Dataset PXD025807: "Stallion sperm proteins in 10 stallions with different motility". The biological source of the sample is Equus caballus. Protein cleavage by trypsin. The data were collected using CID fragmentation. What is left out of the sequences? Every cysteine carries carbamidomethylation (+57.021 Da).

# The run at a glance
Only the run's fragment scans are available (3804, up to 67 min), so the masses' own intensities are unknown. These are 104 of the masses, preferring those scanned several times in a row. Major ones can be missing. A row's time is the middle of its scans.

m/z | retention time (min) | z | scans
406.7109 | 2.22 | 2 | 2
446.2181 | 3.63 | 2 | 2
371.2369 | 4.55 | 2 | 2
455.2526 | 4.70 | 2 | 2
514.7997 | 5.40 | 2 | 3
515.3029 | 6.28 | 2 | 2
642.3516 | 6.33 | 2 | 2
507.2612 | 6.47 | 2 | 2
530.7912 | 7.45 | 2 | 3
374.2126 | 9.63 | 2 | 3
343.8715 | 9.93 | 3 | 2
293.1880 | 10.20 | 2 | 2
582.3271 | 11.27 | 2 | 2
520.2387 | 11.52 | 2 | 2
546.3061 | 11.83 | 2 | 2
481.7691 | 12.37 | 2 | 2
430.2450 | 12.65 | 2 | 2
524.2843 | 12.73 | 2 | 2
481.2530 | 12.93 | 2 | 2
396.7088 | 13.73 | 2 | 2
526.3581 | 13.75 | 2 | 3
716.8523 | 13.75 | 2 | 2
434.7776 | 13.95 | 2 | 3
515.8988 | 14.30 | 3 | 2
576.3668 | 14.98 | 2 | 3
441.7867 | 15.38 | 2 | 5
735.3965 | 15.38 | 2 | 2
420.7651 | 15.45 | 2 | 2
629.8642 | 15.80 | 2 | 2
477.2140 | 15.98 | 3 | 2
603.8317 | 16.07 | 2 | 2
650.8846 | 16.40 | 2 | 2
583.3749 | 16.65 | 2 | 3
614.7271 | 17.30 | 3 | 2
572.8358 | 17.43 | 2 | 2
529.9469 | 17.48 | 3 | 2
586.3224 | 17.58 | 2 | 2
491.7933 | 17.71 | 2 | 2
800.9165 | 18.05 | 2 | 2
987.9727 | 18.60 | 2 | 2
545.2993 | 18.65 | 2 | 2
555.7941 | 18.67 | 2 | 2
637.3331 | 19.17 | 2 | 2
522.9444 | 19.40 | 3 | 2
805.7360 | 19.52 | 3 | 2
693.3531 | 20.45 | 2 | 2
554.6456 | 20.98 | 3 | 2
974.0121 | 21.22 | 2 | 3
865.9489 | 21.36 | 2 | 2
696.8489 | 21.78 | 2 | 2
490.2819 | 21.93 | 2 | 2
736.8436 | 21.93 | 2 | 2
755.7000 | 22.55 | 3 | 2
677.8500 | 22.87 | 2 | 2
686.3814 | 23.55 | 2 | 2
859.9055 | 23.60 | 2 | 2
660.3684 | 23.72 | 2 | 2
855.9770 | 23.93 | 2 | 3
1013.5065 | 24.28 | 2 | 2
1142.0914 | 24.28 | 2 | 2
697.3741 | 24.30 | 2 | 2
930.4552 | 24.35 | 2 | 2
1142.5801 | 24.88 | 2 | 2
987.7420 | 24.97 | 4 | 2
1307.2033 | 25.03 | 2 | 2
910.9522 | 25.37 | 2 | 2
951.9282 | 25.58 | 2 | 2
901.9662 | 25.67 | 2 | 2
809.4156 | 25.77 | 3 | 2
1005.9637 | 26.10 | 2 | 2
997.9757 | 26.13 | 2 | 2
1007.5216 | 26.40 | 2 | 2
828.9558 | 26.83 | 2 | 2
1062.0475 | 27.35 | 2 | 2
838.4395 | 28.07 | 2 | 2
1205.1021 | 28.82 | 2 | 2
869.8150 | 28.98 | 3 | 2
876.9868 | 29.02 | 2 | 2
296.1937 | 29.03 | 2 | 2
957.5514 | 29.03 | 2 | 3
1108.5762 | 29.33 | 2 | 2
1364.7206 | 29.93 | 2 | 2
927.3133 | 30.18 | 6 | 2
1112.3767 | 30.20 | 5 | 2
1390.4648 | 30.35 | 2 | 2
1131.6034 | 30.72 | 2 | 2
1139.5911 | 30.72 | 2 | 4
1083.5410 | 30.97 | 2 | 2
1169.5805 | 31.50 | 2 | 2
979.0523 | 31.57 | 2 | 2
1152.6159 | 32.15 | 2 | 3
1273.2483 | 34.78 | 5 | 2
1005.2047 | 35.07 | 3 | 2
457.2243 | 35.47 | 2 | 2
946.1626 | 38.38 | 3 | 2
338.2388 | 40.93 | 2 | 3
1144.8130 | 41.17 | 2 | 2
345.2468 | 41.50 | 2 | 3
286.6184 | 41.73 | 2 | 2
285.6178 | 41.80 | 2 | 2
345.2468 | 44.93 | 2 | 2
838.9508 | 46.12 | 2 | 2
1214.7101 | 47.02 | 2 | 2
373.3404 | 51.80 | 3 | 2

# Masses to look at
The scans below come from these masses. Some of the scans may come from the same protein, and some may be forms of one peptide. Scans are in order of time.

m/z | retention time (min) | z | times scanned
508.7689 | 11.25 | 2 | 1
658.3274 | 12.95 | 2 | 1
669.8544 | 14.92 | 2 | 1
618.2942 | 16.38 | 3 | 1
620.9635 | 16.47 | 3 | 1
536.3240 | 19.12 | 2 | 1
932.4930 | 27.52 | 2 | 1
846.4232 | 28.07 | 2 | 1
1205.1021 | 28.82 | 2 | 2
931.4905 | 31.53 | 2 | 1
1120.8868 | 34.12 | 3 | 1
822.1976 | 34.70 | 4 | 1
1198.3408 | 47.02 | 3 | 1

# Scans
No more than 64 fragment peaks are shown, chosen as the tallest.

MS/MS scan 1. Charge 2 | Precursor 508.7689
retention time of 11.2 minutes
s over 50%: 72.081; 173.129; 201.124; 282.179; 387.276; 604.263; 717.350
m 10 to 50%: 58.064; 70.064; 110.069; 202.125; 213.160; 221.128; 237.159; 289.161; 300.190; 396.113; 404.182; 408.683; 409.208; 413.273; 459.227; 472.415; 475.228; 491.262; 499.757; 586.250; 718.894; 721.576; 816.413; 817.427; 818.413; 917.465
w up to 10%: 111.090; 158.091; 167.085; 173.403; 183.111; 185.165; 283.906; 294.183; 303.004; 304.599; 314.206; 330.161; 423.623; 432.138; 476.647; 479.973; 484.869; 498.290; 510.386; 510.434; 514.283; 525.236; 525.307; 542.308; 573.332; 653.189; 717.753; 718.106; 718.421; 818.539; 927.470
Proposed peptides:
* VTVLEADNR - 0.99
Annotation: {"72.081": "immonium V", "158.091": "y1-NH3", "173.129": "a2", "183.111": "b2-H2O", "185.165": "internal VL-CO", "201.124": "b2", "202.125": "b2 13C", "213.160": "internal VL", "282.179": "b3-H2O", "289.161": "y2", "300.190": "b3", "314.206": "internal TVL", "404.182": "y3", "413.273": "b4", "459.227": "y8(2+)", "475.228": "y4", "499.757": "precursor-H2O(2+)", "542.308": "b5", "586.250": "y5-H2O", "604.263": "y5", "717.350": "y6", "816.413": "y7", "917.465": "y8"}

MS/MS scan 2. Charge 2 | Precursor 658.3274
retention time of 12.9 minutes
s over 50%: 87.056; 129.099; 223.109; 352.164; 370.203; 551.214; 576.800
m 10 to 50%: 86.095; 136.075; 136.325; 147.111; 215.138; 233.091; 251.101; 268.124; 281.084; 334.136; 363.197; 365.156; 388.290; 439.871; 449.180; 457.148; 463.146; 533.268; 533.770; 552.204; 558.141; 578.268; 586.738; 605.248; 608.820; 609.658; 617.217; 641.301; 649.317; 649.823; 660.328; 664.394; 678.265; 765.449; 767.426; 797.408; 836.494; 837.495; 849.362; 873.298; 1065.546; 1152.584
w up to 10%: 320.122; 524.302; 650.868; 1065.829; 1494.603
Proposed peptides:
* YSNDATFEIKK - 0.99
Annotation: {"86.095": "immonium L/I", "87.056": "immonium N", "136.075": "immonium Y", "147.111": "y1", "223.109": "a2", "233.091": "b2-H2O", "251.101": "b2", "388.290": "y3", "463.146": "b4-NH3", "551.214": "b5", "576.800": "y10(2+)", "649.317": "precursor-H2O(2+)", "649.823": "precursor-NH3(2+)", "664.394": "y5", "765.449": "y6", "836.494": "y7", "1065.546": "y9", "1152.584": "y10"}

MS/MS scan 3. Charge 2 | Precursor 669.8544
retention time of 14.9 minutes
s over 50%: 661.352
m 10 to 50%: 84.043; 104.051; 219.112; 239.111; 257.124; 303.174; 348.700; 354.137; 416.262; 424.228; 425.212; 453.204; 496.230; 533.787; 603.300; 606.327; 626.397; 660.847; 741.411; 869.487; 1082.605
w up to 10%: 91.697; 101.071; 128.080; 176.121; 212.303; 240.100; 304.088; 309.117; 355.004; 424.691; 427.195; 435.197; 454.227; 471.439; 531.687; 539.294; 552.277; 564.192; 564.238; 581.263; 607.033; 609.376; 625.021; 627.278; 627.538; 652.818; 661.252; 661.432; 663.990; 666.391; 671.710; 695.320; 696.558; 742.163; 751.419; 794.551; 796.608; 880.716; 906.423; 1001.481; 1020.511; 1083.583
Proposed peptides:
* QQNVQDPLIQR - 0.99
Annotation: {"84.043": "immonium Q-NH3", "101.071": "a1", "239.111": "b2-H2O", "240.100": "b2-NH3", "257.124": "b2", "303.174": "y2", "354.137": "b3-NH3", "416.262": "y3", "453.204": "b4-NH3", "454.227": "internal QDPL", "581.263": "b5-NH3", "609.376": "y5-NH3", "626.397": "y5", "660.847": "precursor-H2O(2+)", "661.352": "precursor-NH3(2+)", "695.320": "b6-H2O", "741.411": "y6", "869.487": "y7", "906.423": "b8-NH3", "1082.605": "y9"}

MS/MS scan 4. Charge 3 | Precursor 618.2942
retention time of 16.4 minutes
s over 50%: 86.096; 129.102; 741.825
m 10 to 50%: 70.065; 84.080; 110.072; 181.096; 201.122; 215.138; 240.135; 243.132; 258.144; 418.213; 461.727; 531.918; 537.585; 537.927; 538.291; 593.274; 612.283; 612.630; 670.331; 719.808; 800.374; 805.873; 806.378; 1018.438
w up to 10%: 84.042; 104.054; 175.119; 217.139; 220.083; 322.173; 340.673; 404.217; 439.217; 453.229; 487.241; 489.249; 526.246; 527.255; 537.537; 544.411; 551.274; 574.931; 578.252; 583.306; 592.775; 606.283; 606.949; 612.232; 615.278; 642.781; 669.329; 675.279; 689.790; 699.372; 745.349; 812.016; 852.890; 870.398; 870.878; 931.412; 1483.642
Proposed peptides:
* LEKPTEHSMMMTVYR - 0.99
Annotation: {"70.065": "immonium P", "84.080": "immonium K-NH3", "86.096": "immonium L/I", "104.054": "immonium M", "110.072": "immonium H", "175.119": "y1", "201.122": "internal TV", "215.138": "a2", "240.135": "internal EK-H2O", "243.132": "b2", "258.144": "internal EK", "418.213": "b7(2+)", "453.229": "b8-NH3(2+)", "461.727": "b8(2+)", "527.255": "b9(2+)", "537.585": "y13(3+)", "538.291": "y4", "578.252": "y9(2+)", "592.775": "b10(2+)", "612.283": "precursor-H2O(3+)", "612.630": "precursor-NH3(3+)", "642.781": "y10(2+)", "669.329": "y5", "741.825": "y12(2+)", "800.374": "y6", "805.873": "y13(2+)", "806.378": "y13(2+) 13C", "870.398": "y14(2+)", "931.412": "y7", "1018.438": "y8"}

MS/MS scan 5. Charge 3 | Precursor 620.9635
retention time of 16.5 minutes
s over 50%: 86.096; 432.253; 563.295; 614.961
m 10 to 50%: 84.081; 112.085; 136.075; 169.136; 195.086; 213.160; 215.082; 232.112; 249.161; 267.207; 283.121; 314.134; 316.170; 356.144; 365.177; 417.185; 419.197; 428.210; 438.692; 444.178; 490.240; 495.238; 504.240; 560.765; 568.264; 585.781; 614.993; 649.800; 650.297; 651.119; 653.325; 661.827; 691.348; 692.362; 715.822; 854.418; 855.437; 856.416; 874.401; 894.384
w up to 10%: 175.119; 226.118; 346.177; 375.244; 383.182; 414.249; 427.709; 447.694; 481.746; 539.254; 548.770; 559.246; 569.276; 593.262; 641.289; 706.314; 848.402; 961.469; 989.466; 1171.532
Proposed peptides:
* EKGHSPEEIYQMGLSR - 0.99
Annotation: {"84.081": "immonium K-NH3", "86.096": "immonium L/I", "112.085": "immonium R-NH3", "136.075": "immonium Y", "175.119": "y1", "195.086": "internal GH", "314.134": "internal SPE", "346.177": "y6(2+)", "356.144": "internal PEE", "383.182": "b7(2+)", "414.249": "y4-H2O", "419.197": "y7-NH3(2+)", "427.709": "y7(2+)", "432.253": "y4", "438.692": "b8-H2O(2+)", "447.694": "b8(2+)", "495.238": "b9-H2O(2+)", "504.240": "b9(2+)", "539.254": "b5", "548.770": "y9(2+)", "563.295": "y5", "585.781": "b10(2+)", "614.961": "precursor-H2O(3+)", "641.289": "b11-NH3(2+)", "649.800": "b11(2+)", "650.297": "b11(2+) 13C", "661.827": "y11(2+)", "691.348": "y6", "706.314": "b12-H2O(2+)", "854.418": "y7", "894.384": "b8", "989.466": "b9-H2O"}

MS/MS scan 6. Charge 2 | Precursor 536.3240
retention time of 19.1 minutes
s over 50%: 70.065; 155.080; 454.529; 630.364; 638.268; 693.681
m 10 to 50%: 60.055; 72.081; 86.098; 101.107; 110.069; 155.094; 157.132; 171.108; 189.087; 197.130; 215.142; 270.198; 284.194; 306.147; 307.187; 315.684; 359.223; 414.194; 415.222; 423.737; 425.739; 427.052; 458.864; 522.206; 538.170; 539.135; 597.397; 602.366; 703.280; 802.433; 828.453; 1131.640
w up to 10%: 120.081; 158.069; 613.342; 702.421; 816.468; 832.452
Proposed peptides:
* RVNFIPGLR - 0.90
Annotation: {"70.065": "immonium P", "72.081": "immonium V", "86.098": "immonium L/I", "120.081": "immonium F", "315.684": "b5(2+)", "613.342": "b5-NH3", "630.364": "b5", "702.421": "y6", "816.468": "y7"}

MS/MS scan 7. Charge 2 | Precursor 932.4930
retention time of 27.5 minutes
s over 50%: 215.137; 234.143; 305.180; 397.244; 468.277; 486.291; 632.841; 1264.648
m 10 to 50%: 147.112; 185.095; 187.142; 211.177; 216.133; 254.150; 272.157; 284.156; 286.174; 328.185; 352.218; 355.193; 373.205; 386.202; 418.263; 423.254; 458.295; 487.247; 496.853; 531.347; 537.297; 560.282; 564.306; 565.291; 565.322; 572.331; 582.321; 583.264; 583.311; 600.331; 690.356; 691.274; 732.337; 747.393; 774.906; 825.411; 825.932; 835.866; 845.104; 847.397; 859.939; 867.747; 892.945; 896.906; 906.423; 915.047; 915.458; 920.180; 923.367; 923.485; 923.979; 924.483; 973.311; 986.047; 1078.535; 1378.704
Proposed peptides:
* TLASLNPESCLFIIASK - 0.99
Annotation: {"147.112": "y1", "187.142": "a2", "215.137": "b2", "216.133": "y2-H2O", "234.143": "y2", "254.150": "internal LAS-H2O", "272.157": "internal LAS", "286.174": "b3", "305.180": "y3", "355.193": "b4-H2O", "373.205": "b4", "386.202": "internal ASLN", "418.263": "y4", "458.295": "a5", "468.277": "b5-H2O", "486.291": "b5", "531.347": "y5", "582.321": "b6-H2O", "583.311": "b6-NH3", "600.331": "b6", "923.485": "precursor-H2O(2+)", "923.979": "precursor-NH3(2+)", "924.483": "precursor-NH3(2+) 13C", "1264.648": "y11", "1378.704": "y12"}

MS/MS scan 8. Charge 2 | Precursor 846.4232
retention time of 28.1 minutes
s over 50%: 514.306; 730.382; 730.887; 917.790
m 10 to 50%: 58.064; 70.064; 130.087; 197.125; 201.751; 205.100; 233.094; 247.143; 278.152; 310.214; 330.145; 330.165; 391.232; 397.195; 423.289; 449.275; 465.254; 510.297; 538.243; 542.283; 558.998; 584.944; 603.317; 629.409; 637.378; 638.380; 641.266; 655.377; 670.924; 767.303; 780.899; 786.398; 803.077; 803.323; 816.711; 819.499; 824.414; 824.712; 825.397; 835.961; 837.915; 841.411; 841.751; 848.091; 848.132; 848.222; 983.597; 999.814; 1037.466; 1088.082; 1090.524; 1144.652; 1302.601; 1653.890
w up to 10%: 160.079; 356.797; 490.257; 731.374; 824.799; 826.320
Proposed peptides: not identified

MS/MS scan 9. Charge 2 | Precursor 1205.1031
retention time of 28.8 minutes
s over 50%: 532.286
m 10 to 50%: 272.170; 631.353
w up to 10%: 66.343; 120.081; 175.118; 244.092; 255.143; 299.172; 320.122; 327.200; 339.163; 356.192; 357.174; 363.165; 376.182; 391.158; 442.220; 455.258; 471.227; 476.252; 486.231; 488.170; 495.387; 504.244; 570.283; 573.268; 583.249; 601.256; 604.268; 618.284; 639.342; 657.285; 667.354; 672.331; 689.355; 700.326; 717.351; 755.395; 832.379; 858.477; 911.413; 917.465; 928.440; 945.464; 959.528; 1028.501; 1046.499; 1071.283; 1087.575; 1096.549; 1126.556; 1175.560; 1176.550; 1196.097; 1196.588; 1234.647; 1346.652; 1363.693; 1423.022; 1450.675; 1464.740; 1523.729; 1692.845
Proposed peptides:
* FDGALNVDLTEFQTNLVPYPR - 0.99
Annotation: {"120.081": "immonium F", "175.118": "y1", "244.092": "internal DGA", "255.143": "y2-NH3", "272.170": "y2", "299.172": "internal ALN", "320.122": "b3", "327.200": "internal LNV", "356.192": "internal GALN", "357.174": "internal DGAL", "363.165": "a4", "391.158": "b4", "486.231": "b5-H2O", "504.244": "b5", "532.286": "y4", "601.256": "b6-NH3", "618.284": "b6", "631.353": "y5", "689.355": "a7", "700.326": "b7-NH3", "717.351": "b7", "832.379": "b8", "858.477": "y7", "917.465": "a9", "928.440": "b9-NH3", "945.464": "b9", "959.528": "y8", "1028.501": "b10-H2O", "1046.499": "b10", "1087.575": "y9", "1175.560": "b11", "1196.097": "precursor-H2O(2+)", "1196.588": "precursor-NH3(2+)", "1234.647": "y10", "1346.652": "y11-NH3", "1363.693": "y11", "1450.675": "b13", "1464.740": "y12", "1692.845": "y14"}

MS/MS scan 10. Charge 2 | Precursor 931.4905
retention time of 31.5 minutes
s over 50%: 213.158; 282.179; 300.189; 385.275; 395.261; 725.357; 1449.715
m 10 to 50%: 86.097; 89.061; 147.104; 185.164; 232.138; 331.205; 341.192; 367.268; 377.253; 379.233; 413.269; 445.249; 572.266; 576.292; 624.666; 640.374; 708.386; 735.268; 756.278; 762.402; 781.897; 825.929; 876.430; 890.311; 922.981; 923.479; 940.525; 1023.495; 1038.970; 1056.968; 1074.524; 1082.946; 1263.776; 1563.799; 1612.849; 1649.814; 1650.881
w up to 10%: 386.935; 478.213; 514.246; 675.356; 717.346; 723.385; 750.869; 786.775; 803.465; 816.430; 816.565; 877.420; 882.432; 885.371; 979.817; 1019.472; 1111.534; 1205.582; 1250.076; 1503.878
Proposed peptides:
* VLSLPTDLFNSVMNVGR - 0.99
Annotation: {"86.097": "immonium L/I", "185.164": "a2", "213.158": "b2", "232.138": "y2", "282.179": "b3-H2O", "300.189": "b3", "331.205": "y3", "385.275": "a4", "395.261": "b4-H2O", "413.269": "b4", "445.249": "y4", "576.292": "y5", "675.356": "y6", "708.386": "b7-H2O", "725.357": "y13(2+)", "781.897": "y14(2+)", "876.430": "y8", "922.981": "precursor-NH3(2+)", "923.479": "precursor-NH3(2+) 13C", "1023.495": "y9", "1449.715": "y13", "1649.814": "y15"}

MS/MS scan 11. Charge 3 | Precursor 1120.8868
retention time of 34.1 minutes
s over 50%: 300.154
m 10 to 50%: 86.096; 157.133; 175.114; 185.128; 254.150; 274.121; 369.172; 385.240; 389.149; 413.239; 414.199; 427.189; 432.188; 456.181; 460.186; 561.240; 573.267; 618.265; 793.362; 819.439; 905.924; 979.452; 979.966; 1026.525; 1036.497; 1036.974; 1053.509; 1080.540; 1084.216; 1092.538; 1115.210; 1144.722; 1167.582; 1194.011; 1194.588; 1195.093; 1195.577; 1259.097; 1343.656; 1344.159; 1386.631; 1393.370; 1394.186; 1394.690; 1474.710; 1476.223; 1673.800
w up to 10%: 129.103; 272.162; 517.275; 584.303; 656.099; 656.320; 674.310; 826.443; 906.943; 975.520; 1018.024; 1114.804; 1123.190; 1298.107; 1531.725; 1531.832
Proposed peptides:
* LADLCTGLQ[Deamidated]GFLIFHSFGGGTGSGFASLLMER - 0.60
* LADLCTGLQGFLIFHSFGGGTGSGFASLLMER with an M+1 precursor - 0.30
Annotation (best match): {"86.096": "immonium L/I", "157.133": "a2", "185.128": "b2", "272.162": "a3", "274.121": "internal LC", "300.154": "b3", "385.240": "a4", "389.149": "internal DLC", "413.239": "b4", "432.188": "internal LCTG", "460.186": "internal ADLC", "573.267": "b5", "584.303": "y11(2+)", "656.320": "b6-H2O", "674.310": "b6", "819.439": "y7", "905.924": "y18(2+)", "979.452": "y19(2+)", "1092.538": "y21(2+)", "1115.210": "precursor-NH3(3+)", "1167.582": "y11", "1194.588": "y23(2+)", "1195.093": "y23(2+) 13C", "1259.097": "y24(2+)", "1298.107": "b26-H2O(2+)", "1344.159": "y26(2+)", "1394.690": "y27(2+)", "1474.710": "y28(2+)", "1673.800": "y17"}

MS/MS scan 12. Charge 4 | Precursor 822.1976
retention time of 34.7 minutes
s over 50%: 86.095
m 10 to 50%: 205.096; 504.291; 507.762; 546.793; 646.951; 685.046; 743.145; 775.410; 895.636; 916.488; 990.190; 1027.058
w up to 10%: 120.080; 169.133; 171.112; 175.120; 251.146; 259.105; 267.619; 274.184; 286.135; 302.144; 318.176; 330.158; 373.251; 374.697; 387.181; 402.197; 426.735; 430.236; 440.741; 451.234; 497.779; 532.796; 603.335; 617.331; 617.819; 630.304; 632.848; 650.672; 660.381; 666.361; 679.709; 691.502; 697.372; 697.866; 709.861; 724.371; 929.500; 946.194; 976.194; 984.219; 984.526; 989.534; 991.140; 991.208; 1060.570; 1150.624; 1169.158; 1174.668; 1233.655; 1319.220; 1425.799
Proposed peptides:
* FGLPSPDHVLGLPVGNYVHLLATIDGVMVVR - 0.90
Annotation: {"86.095": "immonium L/I", "120.080": "immonium F", "171.112": "internal GL", "175.120": "y1", "205.096": "b2", "251.146": "internal HL", "274.184": "y2", "286.135": "internal IDG", "318.176": "b3", "373.251": "y3", "387.181": "internal TIDG", "504.291": "y4", "617.331": "b12(2+)", "660.381": "y6", "685.046": "y19(3+)", "775.410": "y7", "989.534": "y9", "990.190": "y28(3+)", "1027.058": "y19(2+)", "1060.570": "y10", "1233.655": "b12"}

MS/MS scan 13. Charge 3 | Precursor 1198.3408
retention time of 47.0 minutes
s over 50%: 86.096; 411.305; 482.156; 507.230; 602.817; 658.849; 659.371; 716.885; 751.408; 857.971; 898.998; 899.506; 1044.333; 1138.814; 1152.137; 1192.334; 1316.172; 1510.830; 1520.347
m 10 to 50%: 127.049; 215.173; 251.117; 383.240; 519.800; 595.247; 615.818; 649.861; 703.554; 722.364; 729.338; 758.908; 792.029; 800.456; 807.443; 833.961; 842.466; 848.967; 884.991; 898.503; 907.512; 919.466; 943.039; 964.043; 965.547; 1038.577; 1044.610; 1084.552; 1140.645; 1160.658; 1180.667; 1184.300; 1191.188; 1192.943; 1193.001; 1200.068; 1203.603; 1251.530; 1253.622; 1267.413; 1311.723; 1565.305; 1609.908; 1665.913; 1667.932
Proposed peptides:
* MFGVSLRDPSLLLAITVIGVTVLLFTLKSMN[Deamidated]SR - 0.50
Annotation: {"86.096": "immonium L/I", "251.117": "a2", "595.247": "y5", "649.861": "b12-H2O(2+)", "658.849": "b12(2+)", "807.443": "b15(2+)", "833.961": "y15(2+)", "848.967": "b16-H2O(2+)", "857.971": "b16(2+)", "898.503": "b17-H2O(2+)", "898.998": "b17-NH3(2+)", "899.506": "b17-NH3(2+) 13C", "907.512": "b17(2+)", "919.466": "y8-H2O", "964.043": "b18(2+)", "1038.577": "y19-NH3(2+)", "1084.552": "y9", "1192.334": "precursor-H2O(3+)", "1203.603": "b11", "1510.830": "y13", "1609.908": "y14"}

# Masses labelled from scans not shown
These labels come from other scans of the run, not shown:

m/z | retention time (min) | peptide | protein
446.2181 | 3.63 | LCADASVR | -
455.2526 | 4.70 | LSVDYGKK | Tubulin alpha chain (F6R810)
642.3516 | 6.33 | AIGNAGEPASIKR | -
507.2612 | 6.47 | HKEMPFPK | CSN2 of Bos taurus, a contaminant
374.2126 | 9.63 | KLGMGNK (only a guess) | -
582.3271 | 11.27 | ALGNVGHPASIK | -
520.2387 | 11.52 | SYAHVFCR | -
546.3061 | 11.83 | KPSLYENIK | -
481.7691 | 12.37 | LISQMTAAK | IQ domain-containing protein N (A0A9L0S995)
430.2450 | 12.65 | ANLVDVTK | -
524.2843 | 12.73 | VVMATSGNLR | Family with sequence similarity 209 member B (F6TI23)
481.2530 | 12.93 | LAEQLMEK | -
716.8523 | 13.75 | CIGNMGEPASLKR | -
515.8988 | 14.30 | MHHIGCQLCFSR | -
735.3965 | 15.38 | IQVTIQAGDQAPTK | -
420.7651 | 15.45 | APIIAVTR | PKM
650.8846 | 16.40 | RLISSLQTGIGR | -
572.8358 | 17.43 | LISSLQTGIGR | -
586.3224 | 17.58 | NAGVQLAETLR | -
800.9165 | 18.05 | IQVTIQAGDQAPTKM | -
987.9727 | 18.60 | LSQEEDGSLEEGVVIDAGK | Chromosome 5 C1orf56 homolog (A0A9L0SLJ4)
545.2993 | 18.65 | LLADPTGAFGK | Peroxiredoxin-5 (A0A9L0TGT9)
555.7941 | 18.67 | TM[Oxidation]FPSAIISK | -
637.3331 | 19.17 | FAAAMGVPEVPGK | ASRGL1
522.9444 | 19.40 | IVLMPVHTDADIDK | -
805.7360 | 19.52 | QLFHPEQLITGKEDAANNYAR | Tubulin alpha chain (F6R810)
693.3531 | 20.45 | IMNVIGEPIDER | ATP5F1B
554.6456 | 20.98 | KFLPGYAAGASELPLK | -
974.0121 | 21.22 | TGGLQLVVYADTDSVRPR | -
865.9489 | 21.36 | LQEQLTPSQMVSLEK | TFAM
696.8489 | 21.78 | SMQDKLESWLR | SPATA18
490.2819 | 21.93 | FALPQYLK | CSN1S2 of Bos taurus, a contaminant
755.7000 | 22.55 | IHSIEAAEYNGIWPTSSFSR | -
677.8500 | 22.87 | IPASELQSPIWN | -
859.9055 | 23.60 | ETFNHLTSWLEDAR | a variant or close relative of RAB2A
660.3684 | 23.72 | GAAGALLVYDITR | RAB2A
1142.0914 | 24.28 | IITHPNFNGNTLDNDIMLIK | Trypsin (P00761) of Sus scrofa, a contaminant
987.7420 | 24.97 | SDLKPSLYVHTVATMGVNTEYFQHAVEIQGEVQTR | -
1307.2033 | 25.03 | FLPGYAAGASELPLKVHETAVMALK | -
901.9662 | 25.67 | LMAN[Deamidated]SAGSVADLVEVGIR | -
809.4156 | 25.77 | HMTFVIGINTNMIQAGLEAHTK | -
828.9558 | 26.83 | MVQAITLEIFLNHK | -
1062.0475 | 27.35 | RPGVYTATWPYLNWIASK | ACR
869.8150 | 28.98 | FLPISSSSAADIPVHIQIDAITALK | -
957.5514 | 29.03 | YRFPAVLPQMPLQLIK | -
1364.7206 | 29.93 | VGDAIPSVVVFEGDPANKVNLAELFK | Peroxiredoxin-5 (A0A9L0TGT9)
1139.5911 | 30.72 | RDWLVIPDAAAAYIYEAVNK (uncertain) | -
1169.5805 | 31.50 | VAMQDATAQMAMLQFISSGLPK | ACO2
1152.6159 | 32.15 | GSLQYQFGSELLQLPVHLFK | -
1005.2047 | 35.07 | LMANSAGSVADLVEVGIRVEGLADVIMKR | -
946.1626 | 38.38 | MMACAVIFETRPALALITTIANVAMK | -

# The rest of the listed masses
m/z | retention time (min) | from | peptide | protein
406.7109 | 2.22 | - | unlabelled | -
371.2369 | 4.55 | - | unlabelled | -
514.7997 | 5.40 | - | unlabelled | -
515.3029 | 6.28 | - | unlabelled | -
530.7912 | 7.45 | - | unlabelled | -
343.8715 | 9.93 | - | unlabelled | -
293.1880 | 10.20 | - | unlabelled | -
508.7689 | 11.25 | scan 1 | VTVLEADNR | IL4I1
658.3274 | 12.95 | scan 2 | YSNDATFEIKK | PDHA2
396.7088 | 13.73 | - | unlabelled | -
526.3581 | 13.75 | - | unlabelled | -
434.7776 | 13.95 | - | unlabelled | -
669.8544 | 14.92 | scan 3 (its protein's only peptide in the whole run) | QQNVQDPLIQR | CCDC200 (rests on one peptide)
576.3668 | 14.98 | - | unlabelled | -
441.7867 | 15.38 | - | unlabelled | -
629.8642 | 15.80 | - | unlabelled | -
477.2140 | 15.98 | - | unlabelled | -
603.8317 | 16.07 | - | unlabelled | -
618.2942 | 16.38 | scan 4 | LEKPTEHSMMMTVYR | tryptase (F6UD89)
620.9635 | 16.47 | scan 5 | EKGHSPEEIYQMGLSR | IL4I1
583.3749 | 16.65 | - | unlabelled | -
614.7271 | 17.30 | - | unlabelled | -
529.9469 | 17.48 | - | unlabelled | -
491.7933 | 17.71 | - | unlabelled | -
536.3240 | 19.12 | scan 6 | RVNFIPGLR | PDHA2
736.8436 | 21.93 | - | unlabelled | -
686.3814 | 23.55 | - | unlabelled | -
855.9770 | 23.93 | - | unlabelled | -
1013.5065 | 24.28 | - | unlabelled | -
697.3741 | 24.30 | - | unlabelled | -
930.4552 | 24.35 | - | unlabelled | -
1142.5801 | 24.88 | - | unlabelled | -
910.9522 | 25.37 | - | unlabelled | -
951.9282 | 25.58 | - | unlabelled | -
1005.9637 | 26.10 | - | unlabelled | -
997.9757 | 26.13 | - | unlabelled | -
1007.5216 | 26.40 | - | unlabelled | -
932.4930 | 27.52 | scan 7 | TLASLNPESCLFIIASK | GPI
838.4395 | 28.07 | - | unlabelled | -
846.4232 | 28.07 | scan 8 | unlabelled | -
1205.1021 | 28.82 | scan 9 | FDGALNVDLTEFQTNLVPYPR | Tubulin alpha chain (F6R810)
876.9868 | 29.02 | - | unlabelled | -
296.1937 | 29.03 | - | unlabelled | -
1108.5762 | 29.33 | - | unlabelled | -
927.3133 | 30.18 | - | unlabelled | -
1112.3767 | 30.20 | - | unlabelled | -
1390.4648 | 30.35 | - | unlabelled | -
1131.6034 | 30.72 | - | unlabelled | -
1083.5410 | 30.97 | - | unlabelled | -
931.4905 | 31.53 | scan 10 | VLSLPTDLFNSVMNVGR | ROPN1
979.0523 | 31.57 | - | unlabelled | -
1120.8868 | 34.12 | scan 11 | LADLCTGLQ[Deamidated]GFLIFHSFGGGTGSGFASLLMER (uncertain) | Tubulin alpha chain (F6R810)
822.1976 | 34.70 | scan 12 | FGLPSPDHVLGLPVGNYVHLLATIDGVMVVR | CYB5R2
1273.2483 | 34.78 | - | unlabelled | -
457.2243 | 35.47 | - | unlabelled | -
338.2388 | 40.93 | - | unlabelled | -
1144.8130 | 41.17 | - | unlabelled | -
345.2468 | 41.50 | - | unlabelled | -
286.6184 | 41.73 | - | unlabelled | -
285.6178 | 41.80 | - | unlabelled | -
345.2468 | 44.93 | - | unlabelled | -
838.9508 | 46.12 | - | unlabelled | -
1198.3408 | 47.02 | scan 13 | MFGVSLRDPSLLLAITVIGVTVLLFTLKSMN[Deamidated]SR (only a guess) | CYB5R2, if the peptide is right
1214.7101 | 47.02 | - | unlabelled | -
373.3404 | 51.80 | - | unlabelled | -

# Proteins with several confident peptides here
- Scans 1 and 5: 2 peptides of L-amino-acid oxidase (IL4I1, A0A5F5PJ15). These scans cover residues 107-115 and 196-211 of its 581 residues.
- Scans 2 and 6: 2 peptides of Pyruvate dehydrogenase E1 component subunit alpha (PDHA2, A0A5F5PZG6). These scans cover residues 79-89 and 294-302 of its 439 residues.
- Scans 9 and 11: 2 peptides of Tubulin alpha chain (LOC100072403, F6R810). These scans cover residues 125-156 and 244-264 of its 461 residues.